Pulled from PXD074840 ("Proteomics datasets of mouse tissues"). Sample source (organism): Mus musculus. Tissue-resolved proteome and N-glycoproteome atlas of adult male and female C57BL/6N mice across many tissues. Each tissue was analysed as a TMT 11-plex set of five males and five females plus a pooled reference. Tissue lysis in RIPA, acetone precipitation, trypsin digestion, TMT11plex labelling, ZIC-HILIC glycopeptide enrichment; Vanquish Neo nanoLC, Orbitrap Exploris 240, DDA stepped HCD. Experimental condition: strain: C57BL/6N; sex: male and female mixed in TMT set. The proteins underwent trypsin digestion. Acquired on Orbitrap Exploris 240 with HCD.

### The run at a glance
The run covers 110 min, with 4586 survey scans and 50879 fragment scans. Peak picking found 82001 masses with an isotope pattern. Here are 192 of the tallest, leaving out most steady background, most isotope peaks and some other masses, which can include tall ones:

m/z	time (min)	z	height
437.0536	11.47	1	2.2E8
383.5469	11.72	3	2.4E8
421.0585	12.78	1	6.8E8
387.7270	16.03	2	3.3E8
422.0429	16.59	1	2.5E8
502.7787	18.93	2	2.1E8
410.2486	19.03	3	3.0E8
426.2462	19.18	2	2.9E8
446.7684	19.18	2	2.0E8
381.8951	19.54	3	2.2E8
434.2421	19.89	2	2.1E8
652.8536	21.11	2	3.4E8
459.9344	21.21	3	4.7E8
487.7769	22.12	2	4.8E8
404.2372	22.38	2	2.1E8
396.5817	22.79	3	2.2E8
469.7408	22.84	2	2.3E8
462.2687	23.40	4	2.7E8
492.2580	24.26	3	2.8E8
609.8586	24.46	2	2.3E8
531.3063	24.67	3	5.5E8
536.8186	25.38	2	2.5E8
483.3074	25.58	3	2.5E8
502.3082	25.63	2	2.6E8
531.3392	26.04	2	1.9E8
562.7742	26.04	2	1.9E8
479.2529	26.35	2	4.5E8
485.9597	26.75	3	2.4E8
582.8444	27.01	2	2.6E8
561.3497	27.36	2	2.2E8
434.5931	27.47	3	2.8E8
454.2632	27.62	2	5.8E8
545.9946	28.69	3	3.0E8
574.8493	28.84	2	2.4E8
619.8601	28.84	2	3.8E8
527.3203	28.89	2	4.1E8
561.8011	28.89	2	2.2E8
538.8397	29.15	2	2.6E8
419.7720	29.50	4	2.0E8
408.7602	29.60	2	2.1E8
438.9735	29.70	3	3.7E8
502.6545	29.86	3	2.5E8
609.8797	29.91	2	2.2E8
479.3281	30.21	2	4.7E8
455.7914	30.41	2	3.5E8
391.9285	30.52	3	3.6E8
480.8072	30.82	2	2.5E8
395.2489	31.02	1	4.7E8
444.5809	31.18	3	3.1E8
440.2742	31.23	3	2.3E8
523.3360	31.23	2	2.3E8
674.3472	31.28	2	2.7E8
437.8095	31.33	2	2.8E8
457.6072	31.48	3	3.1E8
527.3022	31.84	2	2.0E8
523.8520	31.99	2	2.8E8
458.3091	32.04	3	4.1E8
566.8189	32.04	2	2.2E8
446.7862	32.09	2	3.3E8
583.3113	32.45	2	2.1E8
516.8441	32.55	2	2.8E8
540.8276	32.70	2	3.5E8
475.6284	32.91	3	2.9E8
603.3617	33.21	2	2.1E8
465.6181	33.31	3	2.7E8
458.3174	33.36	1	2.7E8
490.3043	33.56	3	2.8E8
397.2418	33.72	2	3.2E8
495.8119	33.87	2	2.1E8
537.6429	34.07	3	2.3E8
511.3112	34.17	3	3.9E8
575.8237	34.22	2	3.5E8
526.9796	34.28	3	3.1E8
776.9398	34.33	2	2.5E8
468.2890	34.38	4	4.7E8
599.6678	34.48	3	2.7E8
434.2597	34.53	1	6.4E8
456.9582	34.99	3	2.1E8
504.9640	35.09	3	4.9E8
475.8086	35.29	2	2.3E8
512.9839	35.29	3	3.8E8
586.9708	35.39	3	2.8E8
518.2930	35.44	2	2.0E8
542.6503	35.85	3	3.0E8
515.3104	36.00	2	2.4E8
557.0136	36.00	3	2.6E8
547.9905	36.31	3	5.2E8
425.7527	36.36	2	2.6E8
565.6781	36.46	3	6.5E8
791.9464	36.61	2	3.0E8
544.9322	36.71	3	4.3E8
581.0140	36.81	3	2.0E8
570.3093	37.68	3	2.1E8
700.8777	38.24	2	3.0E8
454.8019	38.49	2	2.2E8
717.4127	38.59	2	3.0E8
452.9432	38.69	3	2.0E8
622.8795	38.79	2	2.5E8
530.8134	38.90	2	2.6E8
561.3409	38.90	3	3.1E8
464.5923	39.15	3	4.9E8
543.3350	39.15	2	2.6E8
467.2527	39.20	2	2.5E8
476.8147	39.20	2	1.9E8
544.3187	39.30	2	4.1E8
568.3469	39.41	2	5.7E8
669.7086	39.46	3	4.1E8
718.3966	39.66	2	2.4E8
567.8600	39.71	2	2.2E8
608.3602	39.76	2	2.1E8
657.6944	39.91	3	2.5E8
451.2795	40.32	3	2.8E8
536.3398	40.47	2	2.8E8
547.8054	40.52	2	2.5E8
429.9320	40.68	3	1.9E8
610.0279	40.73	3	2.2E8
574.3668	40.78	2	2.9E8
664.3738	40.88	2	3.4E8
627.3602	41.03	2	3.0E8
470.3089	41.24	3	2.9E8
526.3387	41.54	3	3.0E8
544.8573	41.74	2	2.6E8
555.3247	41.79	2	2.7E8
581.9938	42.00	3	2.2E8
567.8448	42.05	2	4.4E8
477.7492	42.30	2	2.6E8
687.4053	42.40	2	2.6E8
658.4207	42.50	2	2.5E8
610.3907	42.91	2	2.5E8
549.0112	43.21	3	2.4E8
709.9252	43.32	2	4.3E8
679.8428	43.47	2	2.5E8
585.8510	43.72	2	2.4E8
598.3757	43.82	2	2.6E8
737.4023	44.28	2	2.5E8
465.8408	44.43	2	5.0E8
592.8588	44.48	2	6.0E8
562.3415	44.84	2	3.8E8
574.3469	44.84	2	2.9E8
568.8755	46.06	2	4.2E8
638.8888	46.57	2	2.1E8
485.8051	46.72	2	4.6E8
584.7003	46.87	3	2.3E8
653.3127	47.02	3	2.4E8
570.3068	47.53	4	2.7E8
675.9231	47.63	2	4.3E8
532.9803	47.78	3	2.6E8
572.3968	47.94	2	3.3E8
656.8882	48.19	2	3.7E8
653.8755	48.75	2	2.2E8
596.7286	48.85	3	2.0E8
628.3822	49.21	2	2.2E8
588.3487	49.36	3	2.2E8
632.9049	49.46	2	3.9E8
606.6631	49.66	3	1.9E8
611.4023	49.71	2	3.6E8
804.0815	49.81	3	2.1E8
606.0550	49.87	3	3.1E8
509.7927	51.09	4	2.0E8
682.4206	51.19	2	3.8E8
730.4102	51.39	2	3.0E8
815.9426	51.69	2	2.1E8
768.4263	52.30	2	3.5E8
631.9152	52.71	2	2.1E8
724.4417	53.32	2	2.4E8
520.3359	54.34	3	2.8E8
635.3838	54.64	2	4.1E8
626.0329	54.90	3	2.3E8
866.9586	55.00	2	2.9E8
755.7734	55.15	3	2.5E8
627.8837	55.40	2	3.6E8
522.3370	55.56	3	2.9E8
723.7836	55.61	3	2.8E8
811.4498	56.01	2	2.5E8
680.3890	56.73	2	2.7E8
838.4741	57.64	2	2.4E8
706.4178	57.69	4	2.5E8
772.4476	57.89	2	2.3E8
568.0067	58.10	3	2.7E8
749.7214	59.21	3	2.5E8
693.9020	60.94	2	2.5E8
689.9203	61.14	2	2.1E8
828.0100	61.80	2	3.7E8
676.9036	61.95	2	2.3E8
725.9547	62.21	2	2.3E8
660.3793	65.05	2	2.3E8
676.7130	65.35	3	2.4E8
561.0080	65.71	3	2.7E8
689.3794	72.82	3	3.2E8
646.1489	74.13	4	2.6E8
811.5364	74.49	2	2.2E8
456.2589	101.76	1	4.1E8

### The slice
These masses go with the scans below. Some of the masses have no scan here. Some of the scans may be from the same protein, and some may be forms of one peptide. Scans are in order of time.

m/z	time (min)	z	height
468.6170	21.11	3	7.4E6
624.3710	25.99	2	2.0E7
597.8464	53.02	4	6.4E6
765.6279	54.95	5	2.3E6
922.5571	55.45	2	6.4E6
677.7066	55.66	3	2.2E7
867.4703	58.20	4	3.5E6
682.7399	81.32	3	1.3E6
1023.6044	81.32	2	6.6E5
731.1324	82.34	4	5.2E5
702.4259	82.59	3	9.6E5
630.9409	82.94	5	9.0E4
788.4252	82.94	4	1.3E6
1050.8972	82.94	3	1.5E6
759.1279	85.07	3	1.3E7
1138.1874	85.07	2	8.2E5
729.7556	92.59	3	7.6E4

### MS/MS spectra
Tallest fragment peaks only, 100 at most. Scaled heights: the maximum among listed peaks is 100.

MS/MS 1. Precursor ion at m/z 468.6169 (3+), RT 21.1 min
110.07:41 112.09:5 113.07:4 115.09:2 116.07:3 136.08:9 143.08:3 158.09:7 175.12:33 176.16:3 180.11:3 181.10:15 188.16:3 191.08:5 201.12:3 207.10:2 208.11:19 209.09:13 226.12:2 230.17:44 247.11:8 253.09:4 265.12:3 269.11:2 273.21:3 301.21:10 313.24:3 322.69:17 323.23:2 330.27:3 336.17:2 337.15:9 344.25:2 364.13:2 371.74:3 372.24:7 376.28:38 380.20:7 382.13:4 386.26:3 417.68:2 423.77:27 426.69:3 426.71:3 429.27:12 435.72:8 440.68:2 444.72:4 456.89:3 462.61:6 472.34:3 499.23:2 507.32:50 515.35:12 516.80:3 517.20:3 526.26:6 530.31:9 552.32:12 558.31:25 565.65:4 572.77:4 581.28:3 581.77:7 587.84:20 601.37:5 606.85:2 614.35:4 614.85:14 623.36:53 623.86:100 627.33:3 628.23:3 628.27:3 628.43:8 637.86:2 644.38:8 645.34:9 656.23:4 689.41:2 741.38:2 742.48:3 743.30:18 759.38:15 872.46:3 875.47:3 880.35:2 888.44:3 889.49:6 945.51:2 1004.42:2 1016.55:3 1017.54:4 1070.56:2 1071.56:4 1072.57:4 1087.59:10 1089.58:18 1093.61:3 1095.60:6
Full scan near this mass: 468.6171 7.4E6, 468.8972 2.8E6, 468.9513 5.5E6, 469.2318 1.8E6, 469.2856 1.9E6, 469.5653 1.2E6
ID: (tmt)-AAGESNLK(tmt)R, 99%
Source protein: Aldehyde dehydrogenase X, mitochondrial (Aldh1b1, Q9CZS1)
What each peak is: y1 = 175.12; y3²⁺ = 323.23; y5²⁺ = 423.77; y7²⁺ = 516.80; y8²⁺ = 552.32; b1 = 301.21; b2 = 372.24; b3 = 429.27; b4 = 558.31; b5 = 645.34; b6 = 759.38; b7 = 872.46; y1-NH3 = 158.09; y2-NH3 = 515.35; y3-NH3 = 628.43; y4-NH3 = 742.48; y4-NH3²⁺ = 371.74; b5-H2O = 627.33; b8-NH3²⁺ = 606.85; a1 = 273.21; a2 = 344.25; a4 = 530.31; precursor-H2O³⁺ = 462.61; R-NH3 immonium = 112.09; cleaved tag = 230.17

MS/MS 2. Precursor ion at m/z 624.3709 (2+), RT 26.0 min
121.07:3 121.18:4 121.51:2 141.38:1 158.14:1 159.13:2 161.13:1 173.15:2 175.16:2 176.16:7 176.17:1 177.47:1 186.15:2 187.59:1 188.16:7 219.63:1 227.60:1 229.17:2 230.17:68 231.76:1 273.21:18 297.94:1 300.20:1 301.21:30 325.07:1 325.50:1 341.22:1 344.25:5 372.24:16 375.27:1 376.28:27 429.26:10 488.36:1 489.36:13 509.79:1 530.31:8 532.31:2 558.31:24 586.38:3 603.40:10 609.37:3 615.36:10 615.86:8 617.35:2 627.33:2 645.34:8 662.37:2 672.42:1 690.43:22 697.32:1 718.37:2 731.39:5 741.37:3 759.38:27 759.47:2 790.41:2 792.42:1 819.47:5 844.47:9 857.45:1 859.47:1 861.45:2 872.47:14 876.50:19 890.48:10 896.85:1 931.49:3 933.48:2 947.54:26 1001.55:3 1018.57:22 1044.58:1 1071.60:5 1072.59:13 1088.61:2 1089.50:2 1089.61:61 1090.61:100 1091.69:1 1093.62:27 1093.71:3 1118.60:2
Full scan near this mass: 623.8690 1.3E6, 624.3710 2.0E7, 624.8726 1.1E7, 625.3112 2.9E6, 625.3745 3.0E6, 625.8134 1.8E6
Against scan 1, the neutral mass is about 156.10 Da lighter. The peaks in common include scan 1's b1, b2, b3, b4, b5, b6 and b7.
ID: (tmt)-AAGESNLK(tmt), 99%
Source protein: Aldehyde dehydrogenase X, mitochondrial (Aldh1b1, Q9CZS1)
What each peak is: y1 = 376.28; y2 = 489.36; y3 = 603.40; y4 = 690.43; y5 = 819.47; y6 = 876.50; y7 = 947.54; b1 = 301.21; b2 = 372.24; b3 = 429.26; b4 = 558.31; b5 = 645.34; b6 = 759.38; b7 = 872.47; y3-NH3 = 586.38; y4-H2O = 672.42; y6-NH3 = 859.47; b5-H2O = 627.33; b6-H2O = 741.37; a1 = 273.21; a2 = 344.25; a4 = 530.31; a5 = 617.35; a6 = 731.39; a7 = 844.47; precursor-H2O²⁺ = 615.36; precursor-NH3²⁺ = 615.86; cleaved tag = 230.17

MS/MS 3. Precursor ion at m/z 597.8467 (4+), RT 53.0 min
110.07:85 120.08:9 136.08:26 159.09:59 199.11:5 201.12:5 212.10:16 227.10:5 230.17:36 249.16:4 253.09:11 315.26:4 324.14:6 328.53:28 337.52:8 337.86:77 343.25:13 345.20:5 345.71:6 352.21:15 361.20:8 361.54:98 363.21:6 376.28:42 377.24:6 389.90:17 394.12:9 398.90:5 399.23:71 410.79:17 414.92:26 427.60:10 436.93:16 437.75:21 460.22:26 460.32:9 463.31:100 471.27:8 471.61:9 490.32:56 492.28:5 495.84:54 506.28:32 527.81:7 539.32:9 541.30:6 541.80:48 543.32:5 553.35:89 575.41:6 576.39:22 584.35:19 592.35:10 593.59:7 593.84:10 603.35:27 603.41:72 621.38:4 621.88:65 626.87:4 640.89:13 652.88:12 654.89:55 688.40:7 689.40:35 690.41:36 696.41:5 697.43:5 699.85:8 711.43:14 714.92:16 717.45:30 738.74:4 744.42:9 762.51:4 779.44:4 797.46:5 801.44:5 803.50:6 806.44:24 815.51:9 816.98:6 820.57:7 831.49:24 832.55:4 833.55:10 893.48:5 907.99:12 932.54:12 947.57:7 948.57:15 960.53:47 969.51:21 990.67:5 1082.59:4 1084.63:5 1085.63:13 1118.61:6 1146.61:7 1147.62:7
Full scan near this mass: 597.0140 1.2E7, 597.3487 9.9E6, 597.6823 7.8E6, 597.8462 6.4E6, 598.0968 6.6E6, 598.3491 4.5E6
ID: (tmt)-LFINNEWHDAVSK(tmt)K(tmt), 98%
Source protein: Aldehyde dehydrogenase X, mitochondrial (Aldh1b1, Q9CZS1)
What each peak is: y1 = 376.28; y3 = 820.57; y3²⁺ = 410.79; y4²⁺ = 460.32; y5 = 990.67; y5²⁺ = 495.84; y6²⁺ = 553.35; y7²⁺ = 621.88; y7³⁺ = 414.92; y8²⁺ = 714.92; y9²⁺ = 779.44; y11²⁺ = 893.48; b1 = 343.25; b2 = 490.32; b3 = 603.41; b4 = 717.45; b5 = 831.49; b6 = 960.53; b7 = 1146.61; b9²⁺ = 699.85; a1 = 315.26; a3 = 575.41; a5 = 803.50; a6 = 932.54; a7 = 1118.61; precursor-NH3⁴⁺ = 593.59; H immonium = 110.07; F immonium = 120.08; W immonium = 159.09; cleaved tag = 230.17; precursor-NH3⁴⁺ M+1 = 593.84; b7 M+1 = 1147.62

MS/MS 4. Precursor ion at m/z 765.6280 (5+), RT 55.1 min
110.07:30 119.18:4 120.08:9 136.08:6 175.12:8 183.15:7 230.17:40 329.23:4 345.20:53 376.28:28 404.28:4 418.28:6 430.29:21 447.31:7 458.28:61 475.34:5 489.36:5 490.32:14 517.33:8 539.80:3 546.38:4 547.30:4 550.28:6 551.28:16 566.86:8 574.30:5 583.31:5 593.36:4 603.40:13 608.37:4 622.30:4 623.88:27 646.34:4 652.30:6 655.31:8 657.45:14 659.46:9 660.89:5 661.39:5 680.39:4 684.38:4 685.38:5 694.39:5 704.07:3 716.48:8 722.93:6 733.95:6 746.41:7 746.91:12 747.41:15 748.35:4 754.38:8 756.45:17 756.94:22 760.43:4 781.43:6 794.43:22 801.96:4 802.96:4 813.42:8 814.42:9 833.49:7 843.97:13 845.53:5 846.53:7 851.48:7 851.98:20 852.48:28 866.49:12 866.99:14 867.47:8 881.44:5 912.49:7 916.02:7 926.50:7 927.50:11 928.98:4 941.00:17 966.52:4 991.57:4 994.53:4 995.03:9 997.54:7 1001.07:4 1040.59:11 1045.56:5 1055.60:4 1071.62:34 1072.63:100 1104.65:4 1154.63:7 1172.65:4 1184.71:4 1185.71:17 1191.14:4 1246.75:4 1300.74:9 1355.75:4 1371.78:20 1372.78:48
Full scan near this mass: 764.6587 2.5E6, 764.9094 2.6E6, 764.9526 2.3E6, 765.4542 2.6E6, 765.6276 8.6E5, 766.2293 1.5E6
ID: (tmt)-K(tmt)TFPTVNPTTGEVIGHVAEGDRADVDLAVK(tmt), 98%
Source protein: Aldehyde dehydrogenase X, mitochondrial (Aldh1b1, Q9CZS1)
What each peak is: y1 = 376.28; y2 = 475.34; y3 = 546.38; y4 = 659.46; y9²⁺ = 608.37; y11²⁺ = 694.39; y13²⁺ = 794.43; y14²⁺ = 843.97; y15²⁺ = 912.49; y16²⁺ = 941.00; y17²⁺ = 997.54; b3²⁺ = 418.28; b5²⁺ = 517.33; b6²⁺ = 566.86; b7 = 1246.75; b7²⁺ = 623.88; b9²⁺ = 722.93; b11²⁺ = 801.96; b12²⁺ = 866.49; b13²⁺ = 916.02; b15²⁺ = 1001.07; y11-H2O²⁺ = 685.38; H immonium = 110.07; F immonium = 120.08; cleaved tag = 230.17; b12²⁺ M+1 = 866.99
Another precursor seems to contribute: (tmt)-DIPEEILNK(tmt), charge 2, m/z 764.95; its peaks: b2 = 458.28; y2 = 490.32; y3 = 603.40; b4 = 684.38; y4 = 716.48; b5 = 813.42; y5 = 845.53; b6 = 926.50; y7 = 1071.62; y8 = 1184.71

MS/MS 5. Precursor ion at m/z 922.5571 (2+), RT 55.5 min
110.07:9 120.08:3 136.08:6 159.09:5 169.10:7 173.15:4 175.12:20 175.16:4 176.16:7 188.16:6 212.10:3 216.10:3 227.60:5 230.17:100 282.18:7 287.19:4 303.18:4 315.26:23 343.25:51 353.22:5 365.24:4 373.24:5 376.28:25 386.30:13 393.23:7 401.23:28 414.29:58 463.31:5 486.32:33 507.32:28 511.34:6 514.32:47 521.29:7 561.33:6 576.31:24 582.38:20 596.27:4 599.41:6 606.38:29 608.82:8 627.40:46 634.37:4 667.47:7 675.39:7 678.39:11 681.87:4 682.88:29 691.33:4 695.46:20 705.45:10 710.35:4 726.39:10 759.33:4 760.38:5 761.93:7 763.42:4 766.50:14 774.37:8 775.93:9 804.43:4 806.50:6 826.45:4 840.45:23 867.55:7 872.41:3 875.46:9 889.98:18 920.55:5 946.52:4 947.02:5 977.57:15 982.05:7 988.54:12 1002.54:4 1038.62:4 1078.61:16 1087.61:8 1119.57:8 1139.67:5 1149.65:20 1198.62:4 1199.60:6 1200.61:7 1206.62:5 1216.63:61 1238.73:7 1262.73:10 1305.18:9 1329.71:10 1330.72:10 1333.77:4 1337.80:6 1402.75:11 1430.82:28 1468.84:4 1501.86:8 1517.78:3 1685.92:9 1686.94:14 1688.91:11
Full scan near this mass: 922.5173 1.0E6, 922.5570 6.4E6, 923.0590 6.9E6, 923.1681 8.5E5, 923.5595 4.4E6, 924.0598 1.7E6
ID: (tmt)-LAPALATGNTVVMK(tmt), 99%
Source protein: Aldehyde dehydrogenase X, mitochondrial (Aldh1b1, Q9CZS1)
What each peak is: y1 = 376.28; y2 = 507.32; y3 = 606.38; y4 = 705.45; y5 = 806.50; y6 = 920.55; y7 = 977.57; y8 = 1078.61; y9 = 1149.65; y10 = 1262.73; y11 = 1333.77; y12 = 1430.82; y13 = 1501.86; b1 = 343.25; b2 = 414.29; b3 = 511.34; b4 = 582.38; b5 = 695.46; b6 = 766.50; b7 = 867.55; b9 = 1038.62; b10 = 1139.67; b11 = 1238.73; b12 = 1337.80; b13 = 1468.84; a1 = 315.26; a2 = 386.30; a5 = 667.47; internal PAL = 282.18; internal APAL = 353.22; cleaved tag = 230.17
Another precursor seems to contribute: (tmt)-GNILPPNTEGYIGIR, charge 2, m/z 922.02; its peaks: y1 = 175.12; b2 = 401.23; b3 = 514.32; b4 = 627.40; y6 = 678.39; y10 = 1119.57; y11 = 1216.63; y12 = 1329.71

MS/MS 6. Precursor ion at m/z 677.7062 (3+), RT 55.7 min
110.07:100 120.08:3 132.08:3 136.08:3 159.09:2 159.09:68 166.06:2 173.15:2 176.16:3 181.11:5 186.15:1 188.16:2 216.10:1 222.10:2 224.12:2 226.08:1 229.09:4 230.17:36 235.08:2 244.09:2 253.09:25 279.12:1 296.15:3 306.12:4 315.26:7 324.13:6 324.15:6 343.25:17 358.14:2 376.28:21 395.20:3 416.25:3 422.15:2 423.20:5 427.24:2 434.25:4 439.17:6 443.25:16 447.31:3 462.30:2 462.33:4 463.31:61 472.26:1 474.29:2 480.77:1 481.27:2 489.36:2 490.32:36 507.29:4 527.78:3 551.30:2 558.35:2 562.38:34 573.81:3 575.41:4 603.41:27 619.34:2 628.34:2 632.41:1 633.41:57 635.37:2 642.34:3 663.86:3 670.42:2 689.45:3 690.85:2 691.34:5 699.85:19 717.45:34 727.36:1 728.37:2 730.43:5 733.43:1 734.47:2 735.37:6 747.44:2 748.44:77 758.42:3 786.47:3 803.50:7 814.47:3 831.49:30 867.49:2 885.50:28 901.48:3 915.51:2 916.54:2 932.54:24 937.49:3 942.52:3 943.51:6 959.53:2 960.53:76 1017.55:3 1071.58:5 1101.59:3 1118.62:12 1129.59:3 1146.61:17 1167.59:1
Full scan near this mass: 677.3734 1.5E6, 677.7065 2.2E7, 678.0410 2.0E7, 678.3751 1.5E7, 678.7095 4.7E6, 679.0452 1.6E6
Relative to scan 3, this peptide measures about 357.26 Da lighter. Shared peaks include that scan's b2, b3, b4, b5, b6, b7, b9²⁺ and y1. Moved by the same mass, divided by the ion's charge: that scan's y3 to 463.31 (y2 here), y5 to 633.41 (y4 here), y7²⁺ to 443.25 (y6²⁺ here).
ID: (tmt)-LFINNEWHDAVSK(tmt), 99%
Source protein: Aldehyde dehydrogenase X, mitochondrial (Aldh1b1, Q9CZS1)
What each peak is: y1 = 376.28; y2 = 463.31; y3 = 562.38; y4 = 633.41; y5 = 748.44; y6 = 885.50; y6²⁺ = 443.25; y7 = 1071.58; b1 = 343.25; b2 = 490.32; b3 = 603.41; b4 = 717.45; b5 = 831.49; b6 = 960.53; b7 = 1146.61; b8²⁺ = 642.34; b9²⁺ = 699.85; b10²⁺ = 735.37; y5-H2O = 730.43; y6-H2O = 867.49; y6-H2O²⁺ = 434.25; y7-NH3²⁺ = 527.78; b5-NH3 = 814.47; b6-H2O = 942.52; b6-NH3 = 943.51; b7-NH3 = 1129.59; b9-H2O²⁺ = 690.85; b9-NH3²⁺ = 691.34; a1 = 315.26; a2 = 462.33; a3 = 575.41; a4 = 689.45; a5 = 803.50; a6 = 932.54; a7 = 1118.62; internal NE-CO = 216.10; internal NE-H2O = 226.08; internal NN = 229.09; internal NE = 244.09; internal HD = 253.09; internal WH-CO = 296.15; internal HDA = 324.13; internal WH = 324.15; internal NNE = 358.14; internal HDAV = 423.20; internal WHD = 439.17; H immonium = 110.07; F immonium = 120.08; W immonium = 159.09; cleaved tag = 230.17

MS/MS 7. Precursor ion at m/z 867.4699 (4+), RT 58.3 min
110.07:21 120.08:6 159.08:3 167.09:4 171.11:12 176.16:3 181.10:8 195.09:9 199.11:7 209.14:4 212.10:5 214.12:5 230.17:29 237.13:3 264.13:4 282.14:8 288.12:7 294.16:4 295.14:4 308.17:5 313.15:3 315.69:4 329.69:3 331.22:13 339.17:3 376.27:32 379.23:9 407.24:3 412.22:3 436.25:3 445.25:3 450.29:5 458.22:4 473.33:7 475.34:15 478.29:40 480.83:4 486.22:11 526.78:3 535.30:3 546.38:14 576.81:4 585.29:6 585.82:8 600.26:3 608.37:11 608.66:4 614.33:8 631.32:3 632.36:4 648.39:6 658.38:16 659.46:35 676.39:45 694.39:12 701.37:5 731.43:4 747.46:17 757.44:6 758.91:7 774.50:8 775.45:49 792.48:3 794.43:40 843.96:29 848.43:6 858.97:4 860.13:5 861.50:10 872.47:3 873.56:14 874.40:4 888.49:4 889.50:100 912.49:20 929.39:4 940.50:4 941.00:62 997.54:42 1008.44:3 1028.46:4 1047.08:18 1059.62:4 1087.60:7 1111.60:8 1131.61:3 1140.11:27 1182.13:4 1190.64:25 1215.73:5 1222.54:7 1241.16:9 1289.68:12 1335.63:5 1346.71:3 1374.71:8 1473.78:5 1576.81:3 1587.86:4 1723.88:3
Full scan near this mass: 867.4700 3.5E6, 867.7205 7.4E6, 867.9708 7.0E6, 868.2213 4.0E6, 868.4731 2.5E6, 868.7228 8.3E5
Relative to scan 4, the neutral mass is about 357.25 Da lighter. Recurring here: scan 4's y4, y9²⁺, y11²⁺, y13²⁺, y14²⁺, y15²⁺, y16²⁺ and y17²⁺. Shifted by that mass: that scan's b7 to 889.50 (b6 here).
ID: (tmt)-TFPTVNPTTGEVIGHVAEGDRADVDLAVK(tmt), 99%
Source protein: Aldehyde dehydrogenase X, mitochondrial (Aldh1b1, Q9CZS1)
What each peak is: y1 = 376.27; y2 = 475.34; y3 = 546.38; y4 = 659.46; y5 = 774.50; y6 = 873.56; y8 = 1059.62; y9 = 1215.73; y9²⁺ = 608.37; y11²⁺ = 694.39; y12²⁺ = 758.91; y13 = 1587.86; y13²⁺ = 794.43; y14²⁺ = 843.96; y15²⁺ = 912.49; y15³⁺ = 608.66; y16²⁺ = 941.00; y17²⁺ = 997.54; y18²⁺ = 1047.08; y19²⁺ = 1111.60; y20²⁺ = 1140.11; y21²⁺ = 1190.64; y22²⁺ = 1241.16; y23²⁺ = 1289.68; y23³⁺ = 860.13; y24²⁺ = 1346.71; b1 = 331.22; b2 = 478.29; b4 = 676.39; b5 = 775.45; b6 = 889.50; b8 = 1087.60; b11 = 1374.71; b12 = 1473.78; b16²⁺ = 940.50; y21-NH3²⁺ = 1182.13; b4-H2O = 658.38; b5-H2O = 757.44; b6-NH3 = 872.47; a2 = 450.29; a4 = 648.39; a5 = 747.46; a6 = 861.50; internal TG = 159.08; internal GH-CO = 167.09; internal IG = 171.11; internal PT-H2O = 181.10; internal GH = 195.09; internal PT = 199.11; internal HV-CO = 209.14; internal NP = 212.10; internal VN = 214.12; internal HV = 237.13; internal TGE = 288.12; internal GHV = 294.16; internal NPT-H2O = 295.14; internal IGH = 308.17; internal NPT = 313.15; internal VIGH = 407.24; internal PTVN = 412.22; internal PTTGE = 486.22; internal PTTGEV = 585.29; H immonium = 110.07; F immonium = 120.08; cleaved tag = 230.17

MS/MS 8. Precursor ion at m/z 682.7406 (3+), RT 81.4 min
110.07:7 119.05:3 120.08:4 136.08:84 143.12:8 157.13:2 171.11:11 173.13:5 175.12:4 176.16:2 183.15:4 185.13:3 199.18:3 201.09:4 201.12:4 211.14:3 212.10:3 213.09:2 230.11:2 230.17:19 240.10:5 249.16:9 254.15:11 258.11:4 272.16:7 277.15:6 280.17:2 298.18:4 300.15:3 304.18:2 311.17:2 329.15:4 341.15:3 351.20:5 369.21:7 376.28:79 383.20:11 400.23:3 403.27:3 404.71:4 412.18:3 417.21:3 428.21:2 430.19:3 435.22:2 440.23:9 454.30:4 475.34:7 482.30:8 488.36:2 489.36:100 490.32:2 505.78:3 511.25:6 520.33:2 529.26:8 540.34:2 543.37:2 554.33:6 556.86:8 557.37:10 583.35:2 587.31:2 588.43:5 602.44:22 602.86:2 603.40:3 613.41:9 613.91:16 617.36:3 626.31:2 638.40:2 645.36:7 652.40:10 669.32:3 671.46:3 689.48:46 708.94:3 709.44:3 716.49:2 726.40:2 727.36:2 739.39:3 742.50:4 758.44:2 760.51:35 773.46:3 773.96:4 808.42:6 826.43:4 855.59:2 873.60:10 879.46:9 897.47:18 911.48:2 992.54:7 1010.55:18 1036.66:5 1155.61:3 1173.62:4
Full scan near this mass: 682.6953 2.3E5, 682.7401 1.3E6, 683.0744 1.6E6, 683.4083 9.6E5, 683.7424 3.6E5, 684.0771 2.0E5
ID: VAEQTPLSALYLASLIK(tmt), 99%
Source protein: Aldehyde dehydrogenase X, mitochondrial (Aldh1b1, Q9CZS1)
What each peak is: y1 = 376.28; y2 = 489.36; y3 = 602.44; y4 = 689.48; y5 = 760.51; y6 = 873.60; y7 = 1036.66; b2 = 171.11; b3 = 300.15; b4 = 428.21; b5 = 529.26; b6 = 626.31; b7 = 739.39; b8 = 826.43; b9 = 897.47; b10 = 1010.55; b11 = 1173.62; y4-H2O = 671.46; y5-H2O = 742.50; y6-H2O = 855.59; b5-H2O = 511.25; b8-H2O = 808.42; b9-H2O = 879.46; b10-H2O = 992.54; b11-H2O = 1155.61; a2 = 143.12; a3 = 272.16; internal AL-CO = 157.13; internal LS-CO = 173.13; internal PL-CO = 183.15; internal AL = 185.13; internal AE = 201.09; internal LS = 201.12; internal PL = 211.14; internal QT-H2O = 212.10; internal QT = 230.11; internal EQ-H2O = 240.10; internal LY-CO = 249.16; internal EQ = 258.11; internal LY = 277.15; internal PLS-H2O = 280.17; internal PLS = 298.18; internal AEQ = 329.15; internal PLSA = 369.21; internal AEQT = 430.19; internal SALY = 435.22; internal PLSAL = 482.30; internal PLSALY = 645.36; Y immonium = 136.08; cleaved tag = 230.17

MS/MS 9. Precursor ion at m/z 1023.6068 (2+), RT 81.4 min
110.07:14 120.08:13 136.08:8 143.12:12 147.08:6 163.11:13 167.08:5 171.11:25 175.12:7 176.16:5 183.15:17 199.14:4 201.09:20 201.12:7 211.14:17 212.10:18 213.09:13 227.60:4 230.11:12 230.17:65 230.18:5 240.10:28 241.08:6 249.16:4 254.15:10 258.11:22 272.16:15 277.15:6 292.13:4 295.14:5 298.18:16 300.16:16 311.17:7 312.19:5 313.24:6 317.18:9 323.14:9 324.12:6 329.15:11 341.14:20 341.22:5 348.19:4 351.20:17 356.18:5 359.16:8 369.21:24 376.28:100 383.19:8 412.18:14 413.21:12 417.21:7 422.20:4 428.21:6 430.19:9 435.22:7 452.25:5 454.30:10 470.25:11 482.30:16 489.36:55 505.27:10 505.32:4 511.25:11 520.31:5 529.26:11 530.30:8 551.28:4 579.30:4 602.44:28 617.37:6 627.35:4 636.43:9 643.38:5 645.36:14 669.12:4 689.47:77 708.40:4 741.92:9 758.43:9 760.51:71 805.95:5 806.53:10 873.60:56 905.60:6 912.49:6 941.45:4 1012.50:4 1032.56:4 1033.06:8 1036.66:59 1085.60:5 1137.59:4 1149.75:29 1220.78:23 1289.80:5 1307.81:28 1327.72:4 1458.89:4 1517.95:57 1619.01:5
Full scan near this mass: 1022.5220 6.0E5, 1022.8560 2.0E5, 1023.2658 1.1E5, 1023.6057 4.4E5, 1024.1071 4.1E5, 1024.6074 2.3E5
Same neutral mass as scan 8, at another charge and at about the same time. Recurring here: that scan's b5, y1, y2, y3, y4, y5, y6 and y7.
ID: VAEQTPLSALYLASLIK(tmt), 99%
Source protein: Aldehyde dehydrogenase X, mitochondrial (Aldh1b1, Q9CZS1)
What each peak is: y1 = 376.28; y2 = 489.36; y3 = 602.44; y4 = 689.47; y5 = 760.51; y6 = 873.60; y7 = 1036.66; y8 = 1149.75; y9 = 1220.78; y10 = 1307.81; y12 = 1517.95; y13 = 1619.01; b2 = 171.11; b3 = 300.16; b4 = 428.21; b5 = 529.26; y10-H2O = 1289.80; b5-H2O = 511.25; a2 = 143.12; a3 = 272.16; internal PL-CO = 183.15; internal AE = 201.09; internal LS = 201.12; internal PL = 211.14; internal QT-H2O = 212.10; internal QT = 230.11; internal EQ-H2O = 240.10; internal LY-CO = 249.16; internal EQ = 258.11; internal LY = 277.15; internal PLS = 298.18; internal TPL = 312.19; internal AEQ = 329.15; internal EQT-H2O = 341.14; internal ALY = 348.19; internal EQT = 359.16; internal PLSA = 369.21; internal AEQT = 430.19; internal SALY = 435.22; internal PLSAL = 482.30; internal PLSALY = 645.36; Y immonium = 136.08; cleaved tag = 230.17

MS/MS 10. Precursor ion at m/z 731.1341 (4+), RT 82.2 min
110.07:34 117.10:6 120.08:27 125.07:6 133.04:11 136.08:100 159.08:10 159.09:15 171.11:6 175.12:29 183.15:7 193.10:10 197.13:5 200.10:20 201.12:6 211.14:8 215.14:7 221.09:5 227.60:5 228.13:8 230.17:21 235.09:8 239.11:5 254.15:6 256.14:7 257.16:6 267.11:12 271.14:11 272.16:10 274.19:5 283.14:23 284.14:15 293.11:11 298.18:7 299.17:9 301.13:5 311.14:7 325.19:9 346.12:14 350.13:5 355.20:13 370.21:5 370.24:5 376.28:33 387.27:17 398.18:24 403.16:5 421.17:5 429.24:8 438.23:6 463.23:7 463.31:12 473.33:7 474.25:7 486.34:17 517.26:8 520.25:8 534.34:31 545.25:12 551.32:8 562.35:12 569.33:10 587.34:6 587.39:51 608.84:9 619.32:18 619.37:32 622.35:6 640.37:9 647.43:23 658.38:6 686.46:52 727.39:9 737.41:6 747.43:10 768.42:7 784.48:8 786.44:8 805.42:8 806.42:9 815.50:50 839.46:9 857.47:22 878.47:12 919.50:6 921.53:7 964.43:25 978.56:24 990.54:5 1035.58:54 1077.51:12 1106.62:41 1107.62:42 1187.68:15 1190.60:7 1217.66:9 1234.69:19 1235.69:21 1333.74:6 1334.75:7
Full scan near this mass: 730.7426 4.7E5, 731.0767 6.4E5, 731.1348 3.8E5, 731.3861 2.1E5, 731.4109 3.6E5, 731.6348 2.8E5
ID: HEPVGVC(cam)GQIIPWNFPLVMQGWK(tmt), 99%
Source protein: Aldehyde dehydrogenase X, mitochondrial (Aldh1b1, Q9CZS1)
What each peak is: y1 = 376.28; y2 = 562.35; y3 = 619.37; y4 = 747.43; y5 = 878.47; y8 = 1187.68; y9 = 1334.75; b2 = 267.11; b4 = 463.23; b5 = 520.25; b6 = 619.32; b9 = 964.43; b10 = 1077.51; b11 = 1190.60; a2 = 239.11; internal PVG = 254.15; internal GQI = 299.17; internal C(cam)GQ = 346.12; internal PWN = 398.18; internal PWNF = 545.25; H immonium = 110.07; F immonium = 120.08; C(cam) immonium = 133.04; W immonium = 159.09; cleaved tag = 230.17

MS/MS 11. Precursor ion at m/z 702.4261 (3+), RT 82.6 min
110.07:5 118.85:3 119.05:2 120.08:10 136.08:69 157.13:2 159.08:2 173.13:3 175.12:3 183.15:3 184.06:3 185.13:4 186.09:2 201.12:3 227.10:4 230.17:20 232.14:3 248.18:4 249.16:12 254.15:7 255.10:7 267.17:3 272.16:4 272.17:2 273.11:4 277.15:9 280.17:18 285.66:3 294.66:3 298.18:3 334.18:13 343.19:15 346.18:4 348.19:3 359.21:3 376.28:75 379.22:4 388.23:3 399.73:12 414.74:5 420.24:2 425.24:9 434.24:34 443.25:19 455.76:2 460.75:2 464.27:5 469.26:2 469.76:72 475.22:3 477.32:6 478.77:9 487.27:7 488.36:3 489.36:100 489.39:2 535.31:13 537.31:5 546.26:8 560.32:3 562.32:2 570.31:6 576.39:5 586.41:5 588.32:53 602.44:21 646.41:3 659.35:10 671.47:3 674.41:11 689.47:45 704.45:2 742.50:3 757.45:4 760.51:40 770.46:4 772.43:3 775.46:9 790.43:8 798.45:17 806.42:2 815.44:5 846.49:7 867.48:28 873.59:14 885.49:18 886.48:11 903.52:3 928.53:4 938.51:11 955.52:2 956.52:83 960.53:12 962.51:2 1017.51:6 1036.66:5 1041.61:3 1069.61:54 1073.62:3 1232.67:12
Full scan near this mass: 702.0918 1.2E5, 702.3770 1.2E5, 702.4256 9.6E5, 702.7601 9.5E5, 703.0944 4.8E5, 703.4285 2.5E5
Against scan 8, this peptide measures about 59.06 Da heavier. Recurring here: scan 8's y1, y2, y3, y4, y5, y6 and y7. Moved by the same mass: that scan's b3 to 359.21 (b1 here), b4 to 487.27 (b2 here), b5 to 588.32 (b3 here), b7 to 798.45 (b5 here), b8 to 885.49 (b6 here).
ID: (tmt)-EQTPLSALYLASLIK(tmt), 99%
Source protein: Aldehyde dehydrogenase X, mitochondrial (Aldh1b1, Q9CZS1)
What each peak is: y1 = 376.28; y2 = 489.36; y3 = 602.44; y4 = 689.47; y5 = 760.51; y6 = 873.59; y7 = 1036.66; b1 = 359.21; b2 = 487.27; b3 = 588.32; b5 = 798.45; b6 = 885.49; b7 = 956.52; b8 = 1069.61; b9 = 1232.67; y4-H2O = 671.47; y5-H2O = 742.50; b2-H2O = 469.26; b3-H2O = 570.31; b6-H2O = 867.48; b7-H2O = 938.51; a3 = 560.32; a5 = 770.46; a7 = 928.53; a8 = 1041.61; internal AL-CO = 157.13; internal SA = 159.08; internal LS-CO = 173.13; internal AL = 185.13; internal LS = 201.12; internal LY-CO = 249.16; internal LSA-H2O = 254.15; internal LSA = 272.16; internal LY = 277.15; internal PLS-H2O = 280.17; internal PLS = 298.18; internal ALY = 348.19; Y immonium = 136.08; cleaved tag = 230.17

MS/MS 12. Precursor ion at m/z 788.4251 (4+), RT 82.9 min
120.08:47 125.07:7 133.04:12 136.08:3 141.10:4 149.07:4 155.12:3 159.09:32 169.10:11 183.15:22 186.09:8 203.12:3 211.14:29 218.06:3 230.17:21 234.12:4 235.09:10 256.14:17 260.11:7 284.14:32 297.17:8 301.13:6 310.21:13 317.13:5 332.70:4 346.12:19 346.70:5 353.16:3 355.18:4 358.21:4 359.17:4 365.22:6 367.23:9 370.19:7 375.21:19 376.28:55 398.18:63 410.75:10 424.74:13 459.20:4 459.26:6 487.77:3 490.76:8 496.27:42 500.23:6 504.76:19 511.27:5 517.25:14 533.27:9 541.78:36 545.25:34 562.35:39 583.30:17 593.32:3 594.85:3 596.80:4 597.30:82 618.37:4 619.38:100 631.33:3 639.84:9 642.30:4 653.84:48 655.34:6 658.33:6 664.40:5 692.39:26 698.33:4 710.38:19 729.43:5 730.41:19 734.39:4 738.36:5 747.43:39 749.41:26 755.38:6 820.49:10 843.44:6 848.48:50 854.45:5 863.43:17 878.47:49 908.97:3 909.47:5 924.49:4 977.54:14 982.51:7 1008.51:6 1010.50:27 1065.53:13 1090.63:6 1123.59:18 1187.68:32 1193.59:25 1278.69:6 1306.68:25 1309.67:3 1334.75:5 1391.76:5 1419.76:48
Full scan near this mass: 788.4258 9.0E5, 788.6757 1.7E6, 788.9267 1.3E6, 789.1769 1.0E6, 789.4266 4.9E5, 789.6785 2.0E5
Compared with scan 10, the neutral mass is about 229.16 Da heavier. The peaks in common include that scan's y1, y2, y3, y4, y5, y8 and y9. Moved by the same mass: that scan's b2 to 496.27, b4 to 692.39, b5 to 749.41, b6 to 848.48, b9 to 1193.59.
ID: (tmt)-HEPVGVC(cam)GQIIPWNFPLVMQGWK(tmt), 99%
Source protein: Aldehyde dehydrogenase X, mitochondrial (Aldh1b1, Q9CZS1)
What each peak is: y1 = 376.28; y2 = 562.35; y3 = 619.38; y4 = 747.43; y5 = 878.47; y6 = 977.54; y7 = 1090.63; y8 = 1187.68; y9 = 1334.75; b1 = 367.23; b2 = 496.27; b3 = 593.32; b3²⁺ = 297.17; b4 = 692.39; b4²⁺ = 346.70; b5 = 749.41; b5²⁺ = 375.21; b6 = 848.48; b6²⁺ = 424.74; b7 = 1008.51; b7²⁺ = 504.76; b8 = 1065.53; b8²⁺ = 533.27; b9 = 1193.59; b9²⁺ = 597.30; b10 = 1306.68; b10²⁺ = 653.84; b11 = 1419.76; b11²⁺ = 710.38; b14²⁺ = 908.97; b15²⁺ = 982.51; y4-H2O = 729.43; y4-NH3 = 730.41; b13-NH3²⁺ = 843.44; a4 = 664.40; a6 = 820.49; a10 = 1278.69; a11 = 1391.76; internal IP-CO = 183.15; internal GQ = 186.09; internal IP = 211.14; internal C(cam)G = 218.06; internal PW-CO = 256.14; internal VC(cam) = 260.11; internal PW = 284.14; internal WN = 301.13; internal PLV = 310.21; internal GVC(cam) = 317.13; internal C(cam)GQ = 346.12; internal FPL = 358.21; internal NFP = 359.17; internal PWN = 398.18; internal C(cam)GQI = 459.20; internal IPWN = 511.27; internal PWNF = 545.25; internal PWNFP = 642.30; internal PWNFPL = 755.38; F immonium = 120.08; C(cam) immonium = 133.04; W immonium = 159.09; cleaved tag = 230.17; b14²⁺ M+1 = 909.47

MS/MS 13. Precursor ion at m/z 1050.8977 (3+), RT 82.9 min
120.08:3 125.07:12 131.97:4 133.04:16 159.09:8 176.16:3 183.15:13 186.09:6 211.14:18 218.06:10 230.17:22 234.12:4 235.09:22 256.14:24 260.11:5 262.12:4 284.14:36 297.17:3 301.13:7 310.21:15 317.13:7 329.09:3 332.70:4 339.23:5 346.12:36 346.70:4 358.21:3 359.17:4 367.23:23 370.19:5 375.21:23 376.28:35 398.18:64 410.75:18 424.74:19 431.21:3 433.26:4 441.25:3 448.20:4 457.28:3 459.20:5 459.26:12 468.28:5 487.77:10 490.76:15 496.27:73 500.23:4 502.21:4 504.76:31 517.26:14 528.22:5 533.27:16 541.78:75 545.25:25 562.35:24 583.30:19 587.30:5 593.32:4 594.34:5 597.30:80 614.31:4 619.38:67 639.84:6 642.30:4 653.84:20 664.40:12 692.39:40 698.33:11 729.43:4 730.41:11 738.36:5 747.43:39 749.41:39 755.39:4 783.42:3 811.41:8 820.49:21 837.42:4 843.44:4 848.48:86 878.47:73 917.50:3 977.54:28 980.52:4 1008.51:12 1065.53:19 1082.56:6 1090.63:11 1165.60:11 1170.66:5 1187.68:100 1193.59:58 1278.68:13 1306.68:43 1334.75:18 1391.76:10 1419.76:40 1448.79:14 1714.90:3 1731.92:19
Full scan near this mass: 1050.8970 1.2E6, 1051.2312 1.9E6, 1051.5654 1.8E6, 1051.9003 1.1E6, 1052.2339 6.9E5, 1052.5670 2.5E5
Same neutral mass as scan 12, in a different charge state and at about the same time. The peaks in common include scan 12's y2, y3, y4, y5, y6, y7, y8 and y9.
ID: (tmt)-HEPVGVC(cam)GQIIPWNFPLVMQGWK(tmt), 99%
Source protein: Aldehyde dehydrogenase X, mitochondrial (Aldh1b1, Q9CZS1)
What each peak is: y1 = 376.28; y2 = 562.35; y3 = 619.38; y4 = 747.43; y5 = 878.47; y6 = 977.54; y7 = 1090.63; y8 = 1187.68; y8²⁺ = 594.34; y9 = 1334.75; y10 = 1448.79; y12 = 1731.92; b1 = 367.23; b2 = 496.27; b3 = 593.32; b3²⁺ = 297.17; b4 = 692.39; b4²⁺ = 346.70; b5 = 749.41; b5²⁺ = 375.21; b6 = 848.48; b6²⁺ = 424.74; b7 = 1008.51; b7²⁺ = 504.76; b8 = 1065.53; b8²⁺ = 533.27; b9 = 1193.59; b9²⁺ = 597.30; b10 = 1306.68; b10²⁺ = 653.84; b11 = 1419.76; y4-H2O = 729.43; y4-NH3 = 730.41; y8-NH3 = 1170.66; y12-NH3 = 1714.90; b13-NH3²⁺ = 843.44; a1 = 339.23; a2 = 468.28; a4 = 664.40; a6 = 820.49; a7 = 980.52; a9 = 1165.60; a10 = 1278.68; a11 = 1391.76; internal IP-CO = 183.15; internal GQ = 186.09; internal IP = 211.14; internal C(cam)G = 218.06; internal NF-CO = 234.12; internal PW-CO = 256.14; internal VC(cam) = 260.11; internal NF = 262.12; internal PW = 284.14; internal WN = 301.13; internal PLV = 310.21; internal GVC(cam) = 317.13; internal C(cam)GQ = 346.12; internal FPL = 358.21; internal NFP = 359.17; internal PWN = 398.18; internal PLVM = 441.25; internal WNF = 448.20; internal FPLV = 457.28; internal C(cam)GQI = 459.20; internal PWNF = 545.25; internal PWNFP = 642.30; internal PWNFPL = 755.39; F immonium = 120.08; C(cam) immonium = 133.04; W immonium = 159.09; cleaved tag = 230.17

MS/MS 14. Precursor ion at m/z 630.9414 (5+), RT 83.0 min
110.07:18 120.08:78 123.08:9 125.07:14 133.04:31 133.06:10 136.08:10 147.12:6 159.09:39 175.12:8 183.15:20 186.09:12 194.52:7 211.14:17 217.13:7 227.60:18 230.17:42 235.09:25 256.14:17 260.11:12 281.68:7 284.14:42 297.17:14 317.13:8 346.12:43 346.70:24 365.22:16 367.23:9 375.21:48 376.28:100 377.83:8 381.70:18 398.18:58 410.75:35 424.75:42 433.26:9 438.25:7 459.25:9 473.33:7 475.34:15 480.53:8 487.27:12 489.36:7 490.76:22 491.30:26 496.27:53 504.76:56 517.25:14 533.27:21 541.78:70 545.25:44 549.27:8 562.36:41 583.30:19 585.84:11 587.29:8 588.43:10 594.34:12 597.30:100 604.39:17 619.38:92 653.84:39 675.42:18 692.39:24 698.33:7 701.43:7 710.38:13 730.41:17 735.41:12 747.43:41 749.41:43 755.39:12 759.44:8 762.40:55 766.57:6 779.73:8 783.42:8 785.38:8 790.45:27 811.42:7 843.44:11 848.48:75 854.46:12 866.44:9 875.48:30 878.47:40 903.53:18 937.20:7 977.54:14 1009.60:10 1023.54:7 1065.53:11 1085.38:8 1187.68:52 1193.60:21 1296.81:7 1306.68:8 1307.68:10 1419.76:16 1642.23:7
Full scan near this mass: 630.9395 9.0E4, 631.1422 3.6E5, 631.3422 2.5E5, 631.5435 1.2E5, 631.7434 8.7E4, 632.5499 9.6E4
The same neutral mass as scan 13, in a different charge state and at about the same time. The peaks in common include that scan's y1, y2, y3, y4, y5, y6, y8 and y8²⁺.
ID: (tmt)-HEPVGVC(cam)GQIIPWNFPLVMQGWK(tmt), 99%
Source protein: Aldehyde dehydrogenase X, mitochondrial (Aldh1b1, Q9CZS1)
What each peak is: y1 = 376.28; y2 = 562.36; y2²⁺ = 281.68; y3 = 619.38; y4 = 747.43; y5 = 878.47; y6 = 977.54; y8 = 1187.68; y8²⁺ = 594.34; b1 = 367.23; b2 = 496.27; b3²⁺ = 297.17; b4 = 692.39; b4²⁺ = 346.70; b5 = 749.41; b5²⁺ = 375.21; b6 = 848.48; b6²⁺ = 424.75; b7²⁺ = 504.76; b8 = 1065.53; b8²⁺ = 533.27; b9 = 1193.60; b9²⁺ = 597.30; b10 = 1306.68; b10²⁺ = 653.84; b11 = 1419.76; b11²⁺ = 710.38; y4-NH3 = 730.41; y8-NH3²⁺ = 585.84; b13-NH3²⁺ = 843.44; internal IP-CO = 183.15; internal GQ = 186.09; internal IP = 211.14; internal PW-CO = 256.14; internal VC(cam) = 260.11; internal PW = 284.14; internal GVC(cam) = 317.13; internal C(cam)GQ = 346.12; internal PWN = 398.18; internal PWNF = 545.25; internal PWNFPL = 755.39; H immonium = 110.07; F immonium = 120.08; C(cam) immonium = 133.04; W immonium = 159.09; cleaved tag = 230.17; b10 M+1 = 1307.68

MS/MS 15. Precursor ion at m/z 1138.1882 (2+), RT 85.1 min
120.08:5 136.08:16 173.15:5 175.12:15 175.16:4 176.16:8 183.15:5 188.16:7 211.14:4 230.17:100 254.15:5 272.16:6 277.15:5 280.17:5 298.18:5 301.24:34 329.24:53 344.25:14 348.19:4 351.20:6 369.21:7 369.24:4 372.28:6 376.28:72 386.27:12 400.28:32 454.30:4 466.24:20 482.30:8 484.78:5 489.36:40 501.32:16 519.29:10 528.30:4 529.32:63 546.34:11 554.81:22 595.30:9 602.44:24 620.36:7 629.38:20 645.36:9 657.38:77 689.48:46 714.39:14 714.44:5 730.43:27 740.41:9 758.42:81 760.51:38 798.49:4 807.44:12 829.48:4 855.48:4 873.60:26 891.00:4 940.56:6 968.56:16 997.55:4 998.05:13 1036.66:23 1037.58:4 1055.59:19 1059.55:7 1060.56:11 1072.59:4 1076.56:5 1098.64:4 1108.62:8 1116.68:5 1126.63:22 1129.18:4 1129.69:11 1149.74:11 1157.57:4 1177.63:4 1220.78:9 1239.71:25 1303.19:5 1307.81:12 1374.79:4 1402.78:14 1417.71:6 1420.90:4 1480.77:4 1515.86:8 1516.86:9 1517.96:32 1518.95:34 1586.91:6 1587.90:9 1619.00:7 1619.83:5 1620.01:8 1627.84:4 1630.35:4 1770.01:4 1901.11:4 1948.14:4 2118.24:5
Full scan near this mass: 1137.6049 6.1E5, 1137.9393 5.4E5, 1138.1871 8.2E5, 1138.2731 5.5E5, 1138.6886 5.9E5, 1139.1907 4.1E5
Against scan 8, the neutral mass is about 229.16 Da heavier. Recurring here: that scan's y1, y2, y3, y4, y5, y6 and y7. Shifted by that mass: scan 8's b2 to 400.28, b3 to 529.32, b4 to 657.38, b5 to 758.42, b6 to 855.48.
ID: (tmt)-VAEQTPLSALYLASLIK(tmt), 99%
Source protein: Aldehyde dehydrogenase X, mitochondrial (Aldh1b1, Q9CZS1)
What each peak is: y1 = 376.28; y2 = 489.36; y3 = 602.44; y4 = 689.48; y5 = 760.51; y6 = 873.60; y7 = 1036.66; y8 = 1149.74; y9 = 1220.78; y10 = 1307.81; y11 = 1420.90; y12 = 1517.96; y13 = 1619.00; b1 = 329.24; b2 = 400.28; b3 = 529.32; b4 = 657.38; b5 = 758.42; b6 = 855.48; b7 = 968.56; b8 = 1055.59; b9 = 1126.63; b10 = 1239.71; b11 = 1402.78; b12 = 1515.86; b13 = 1586.91; b5-H2O = 740.41; b8-H2O = 1037.58; b9-H2O = 1108.62; a1 = 301.24; a2 = 372.28; a3 = 501.32; a4 = 629.38; a5 = 730.43; a7 = 940.56; a9 = 1098.64; a11 = 1374.79; precursor-H2O²⁺ = 1129.18; internal PL-CO = 183.15; internal PL = 211.14; internal LSA-H2O = 254.15; internal LSA = 272.16; internal LY = 277.15; internal PLS-H2O = 280.17; internal PLS = 298.18; internal ALY = 348.19; internal PLSA = 369.21; internal PLSAL = 482.30; internal PLSALY = 645.36; Y immonium = 136.08; cleaved tag = 230.17; precursor-H2O²⁺ M+1 = 1129.69; b12 M+1 = 1516.86; y12 M+1 = 1518.95; b13 M+1 = 1587.90; y13 M+1 = 1620.01

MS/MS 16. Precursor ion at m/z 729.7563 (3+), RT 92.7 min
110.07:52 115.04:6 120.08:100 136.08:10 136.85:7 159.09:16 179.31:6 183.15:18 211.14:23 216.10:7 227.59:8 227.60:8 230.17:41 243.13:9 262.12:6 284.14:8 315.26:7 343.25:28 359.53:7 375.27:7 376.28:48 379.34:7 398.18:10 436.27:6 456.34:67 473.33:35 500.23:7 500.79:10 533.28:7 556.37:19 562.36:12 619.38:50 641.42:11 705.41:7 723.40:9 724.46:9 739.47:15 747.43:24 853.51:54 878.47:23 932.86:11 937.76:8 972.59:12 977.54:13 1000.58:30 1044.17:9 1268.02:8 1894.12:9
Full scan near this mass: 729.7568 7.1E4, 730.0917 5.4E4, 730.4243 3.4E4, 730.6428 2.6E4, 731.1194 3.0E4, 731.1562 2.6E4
Against scan 10, this peptide measures about 734.26 Da lighter. Recurring here: scan 10's y1, y2, y3, y4 and y5. Moved by the same mass: scan 10's b10 to 343.25 (b1 here), b11 to 456.34 (b2 here).
ID: (tmt)-IIPWNFPLVMQGWK(tmt), 99%
Source protein: Aldehyde dehydrogenase X, mitochondrial (Aldh1b1, Q9CZS1)
What each peak is: y1 = 376.28; y2 = 562.36; y3 = 619.38; y4 = 747.43; y5 = 878.47; y6 = 977.54; b1 = 343.25; b2 = 456.34; b4 = 739.47; b5 = 853.51; b6 = 1000.58; a1 = 315.26; a6 = 972.59; internal IP-CO = 183.15; internal IP = 211.14; internal NF = 262.12; internal PW = 284.14; internal PWN = 398.18; F immonium = 120.08; W immonium = 159.09; cleaved tag = 230.17

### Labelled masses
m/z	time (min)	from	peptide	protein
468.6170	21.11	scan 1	(tmt)-AAGESNLK(tmt)R	Aldh1b1
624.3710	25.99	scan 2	(tmt)-AAGESNLK(tmt)	Aldh1b1
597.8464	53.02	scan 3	(tmt)-LFINNEWHDAVSK(tmt)K(tmt)	Aldh1b1
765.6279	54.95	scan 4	(tmt)-K(tmt)TFPTVNPTTGEVIGHVAEGDRADVDLAVK(tmt)	Aldh1b1
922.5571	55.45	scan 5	(tmt)-LAPALATGNTVVMK(tmt)	Aldh1b1
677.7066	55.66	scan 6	(tmt)-LFINNEWHDAVSK(tmt)	Aldh1b1
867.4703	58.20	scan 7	(tmt)-TFPTVNPTTGEVIGHVAEGDRADVDLAVK(tmt)	Aldh1b1
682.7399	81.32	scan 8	VAEQTPLSALYLASLIK(tmt)	Aldh1b1
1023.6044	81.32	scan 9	VAEQTPLSALYLASLIK(tmt)	Aldh1b1
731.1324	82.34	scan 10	HEPVGVC(cam)GQIIPWNFPLVMQGWK(tmt)	Aldh1b1
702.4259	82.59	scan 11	(tmt)-EQTPLSALYLASLIK(tmt)	Aldh1b1
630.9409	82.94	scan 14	(tmt)-HEPVGVC(cam)GQIIPWNFPLVMQGWK(tmt)	Aldh1b1
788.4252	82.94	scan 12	(tmt)-HEPVGVC(cam)GQIIPWNFPLVMQGWK(tmt)	Aldh1b1
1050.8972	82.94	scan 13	(tmt)-HEPVGVC(cam)GQIIPWNFPLVMQGWK(tmt)	Aldh1b1
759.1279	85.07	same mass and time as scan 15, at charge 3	(tmt)-VAEQTPLSALYLASLIK(tmt)	Aldh1b1
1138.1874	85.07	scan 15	(tmt)-VAEQTPLSALYLASLIK(tmt)	Aldh1b1
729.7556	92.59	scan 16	(tmt)-IIPWNFPLVMQGWK(tmt)	Aldh1b1

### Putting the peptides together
- Scans 1, 2, 3, 4, 5, 6, 7, 8, 9, 10, 11, 12, 13, 14, 15 and 16: 11 peptides of Aldehyde dehydrogenase X, mitochondrial (Aldh1b1, Q9CZS1). These scans cover residues 41-83, 175-228 and 275-283 of its 519 residues.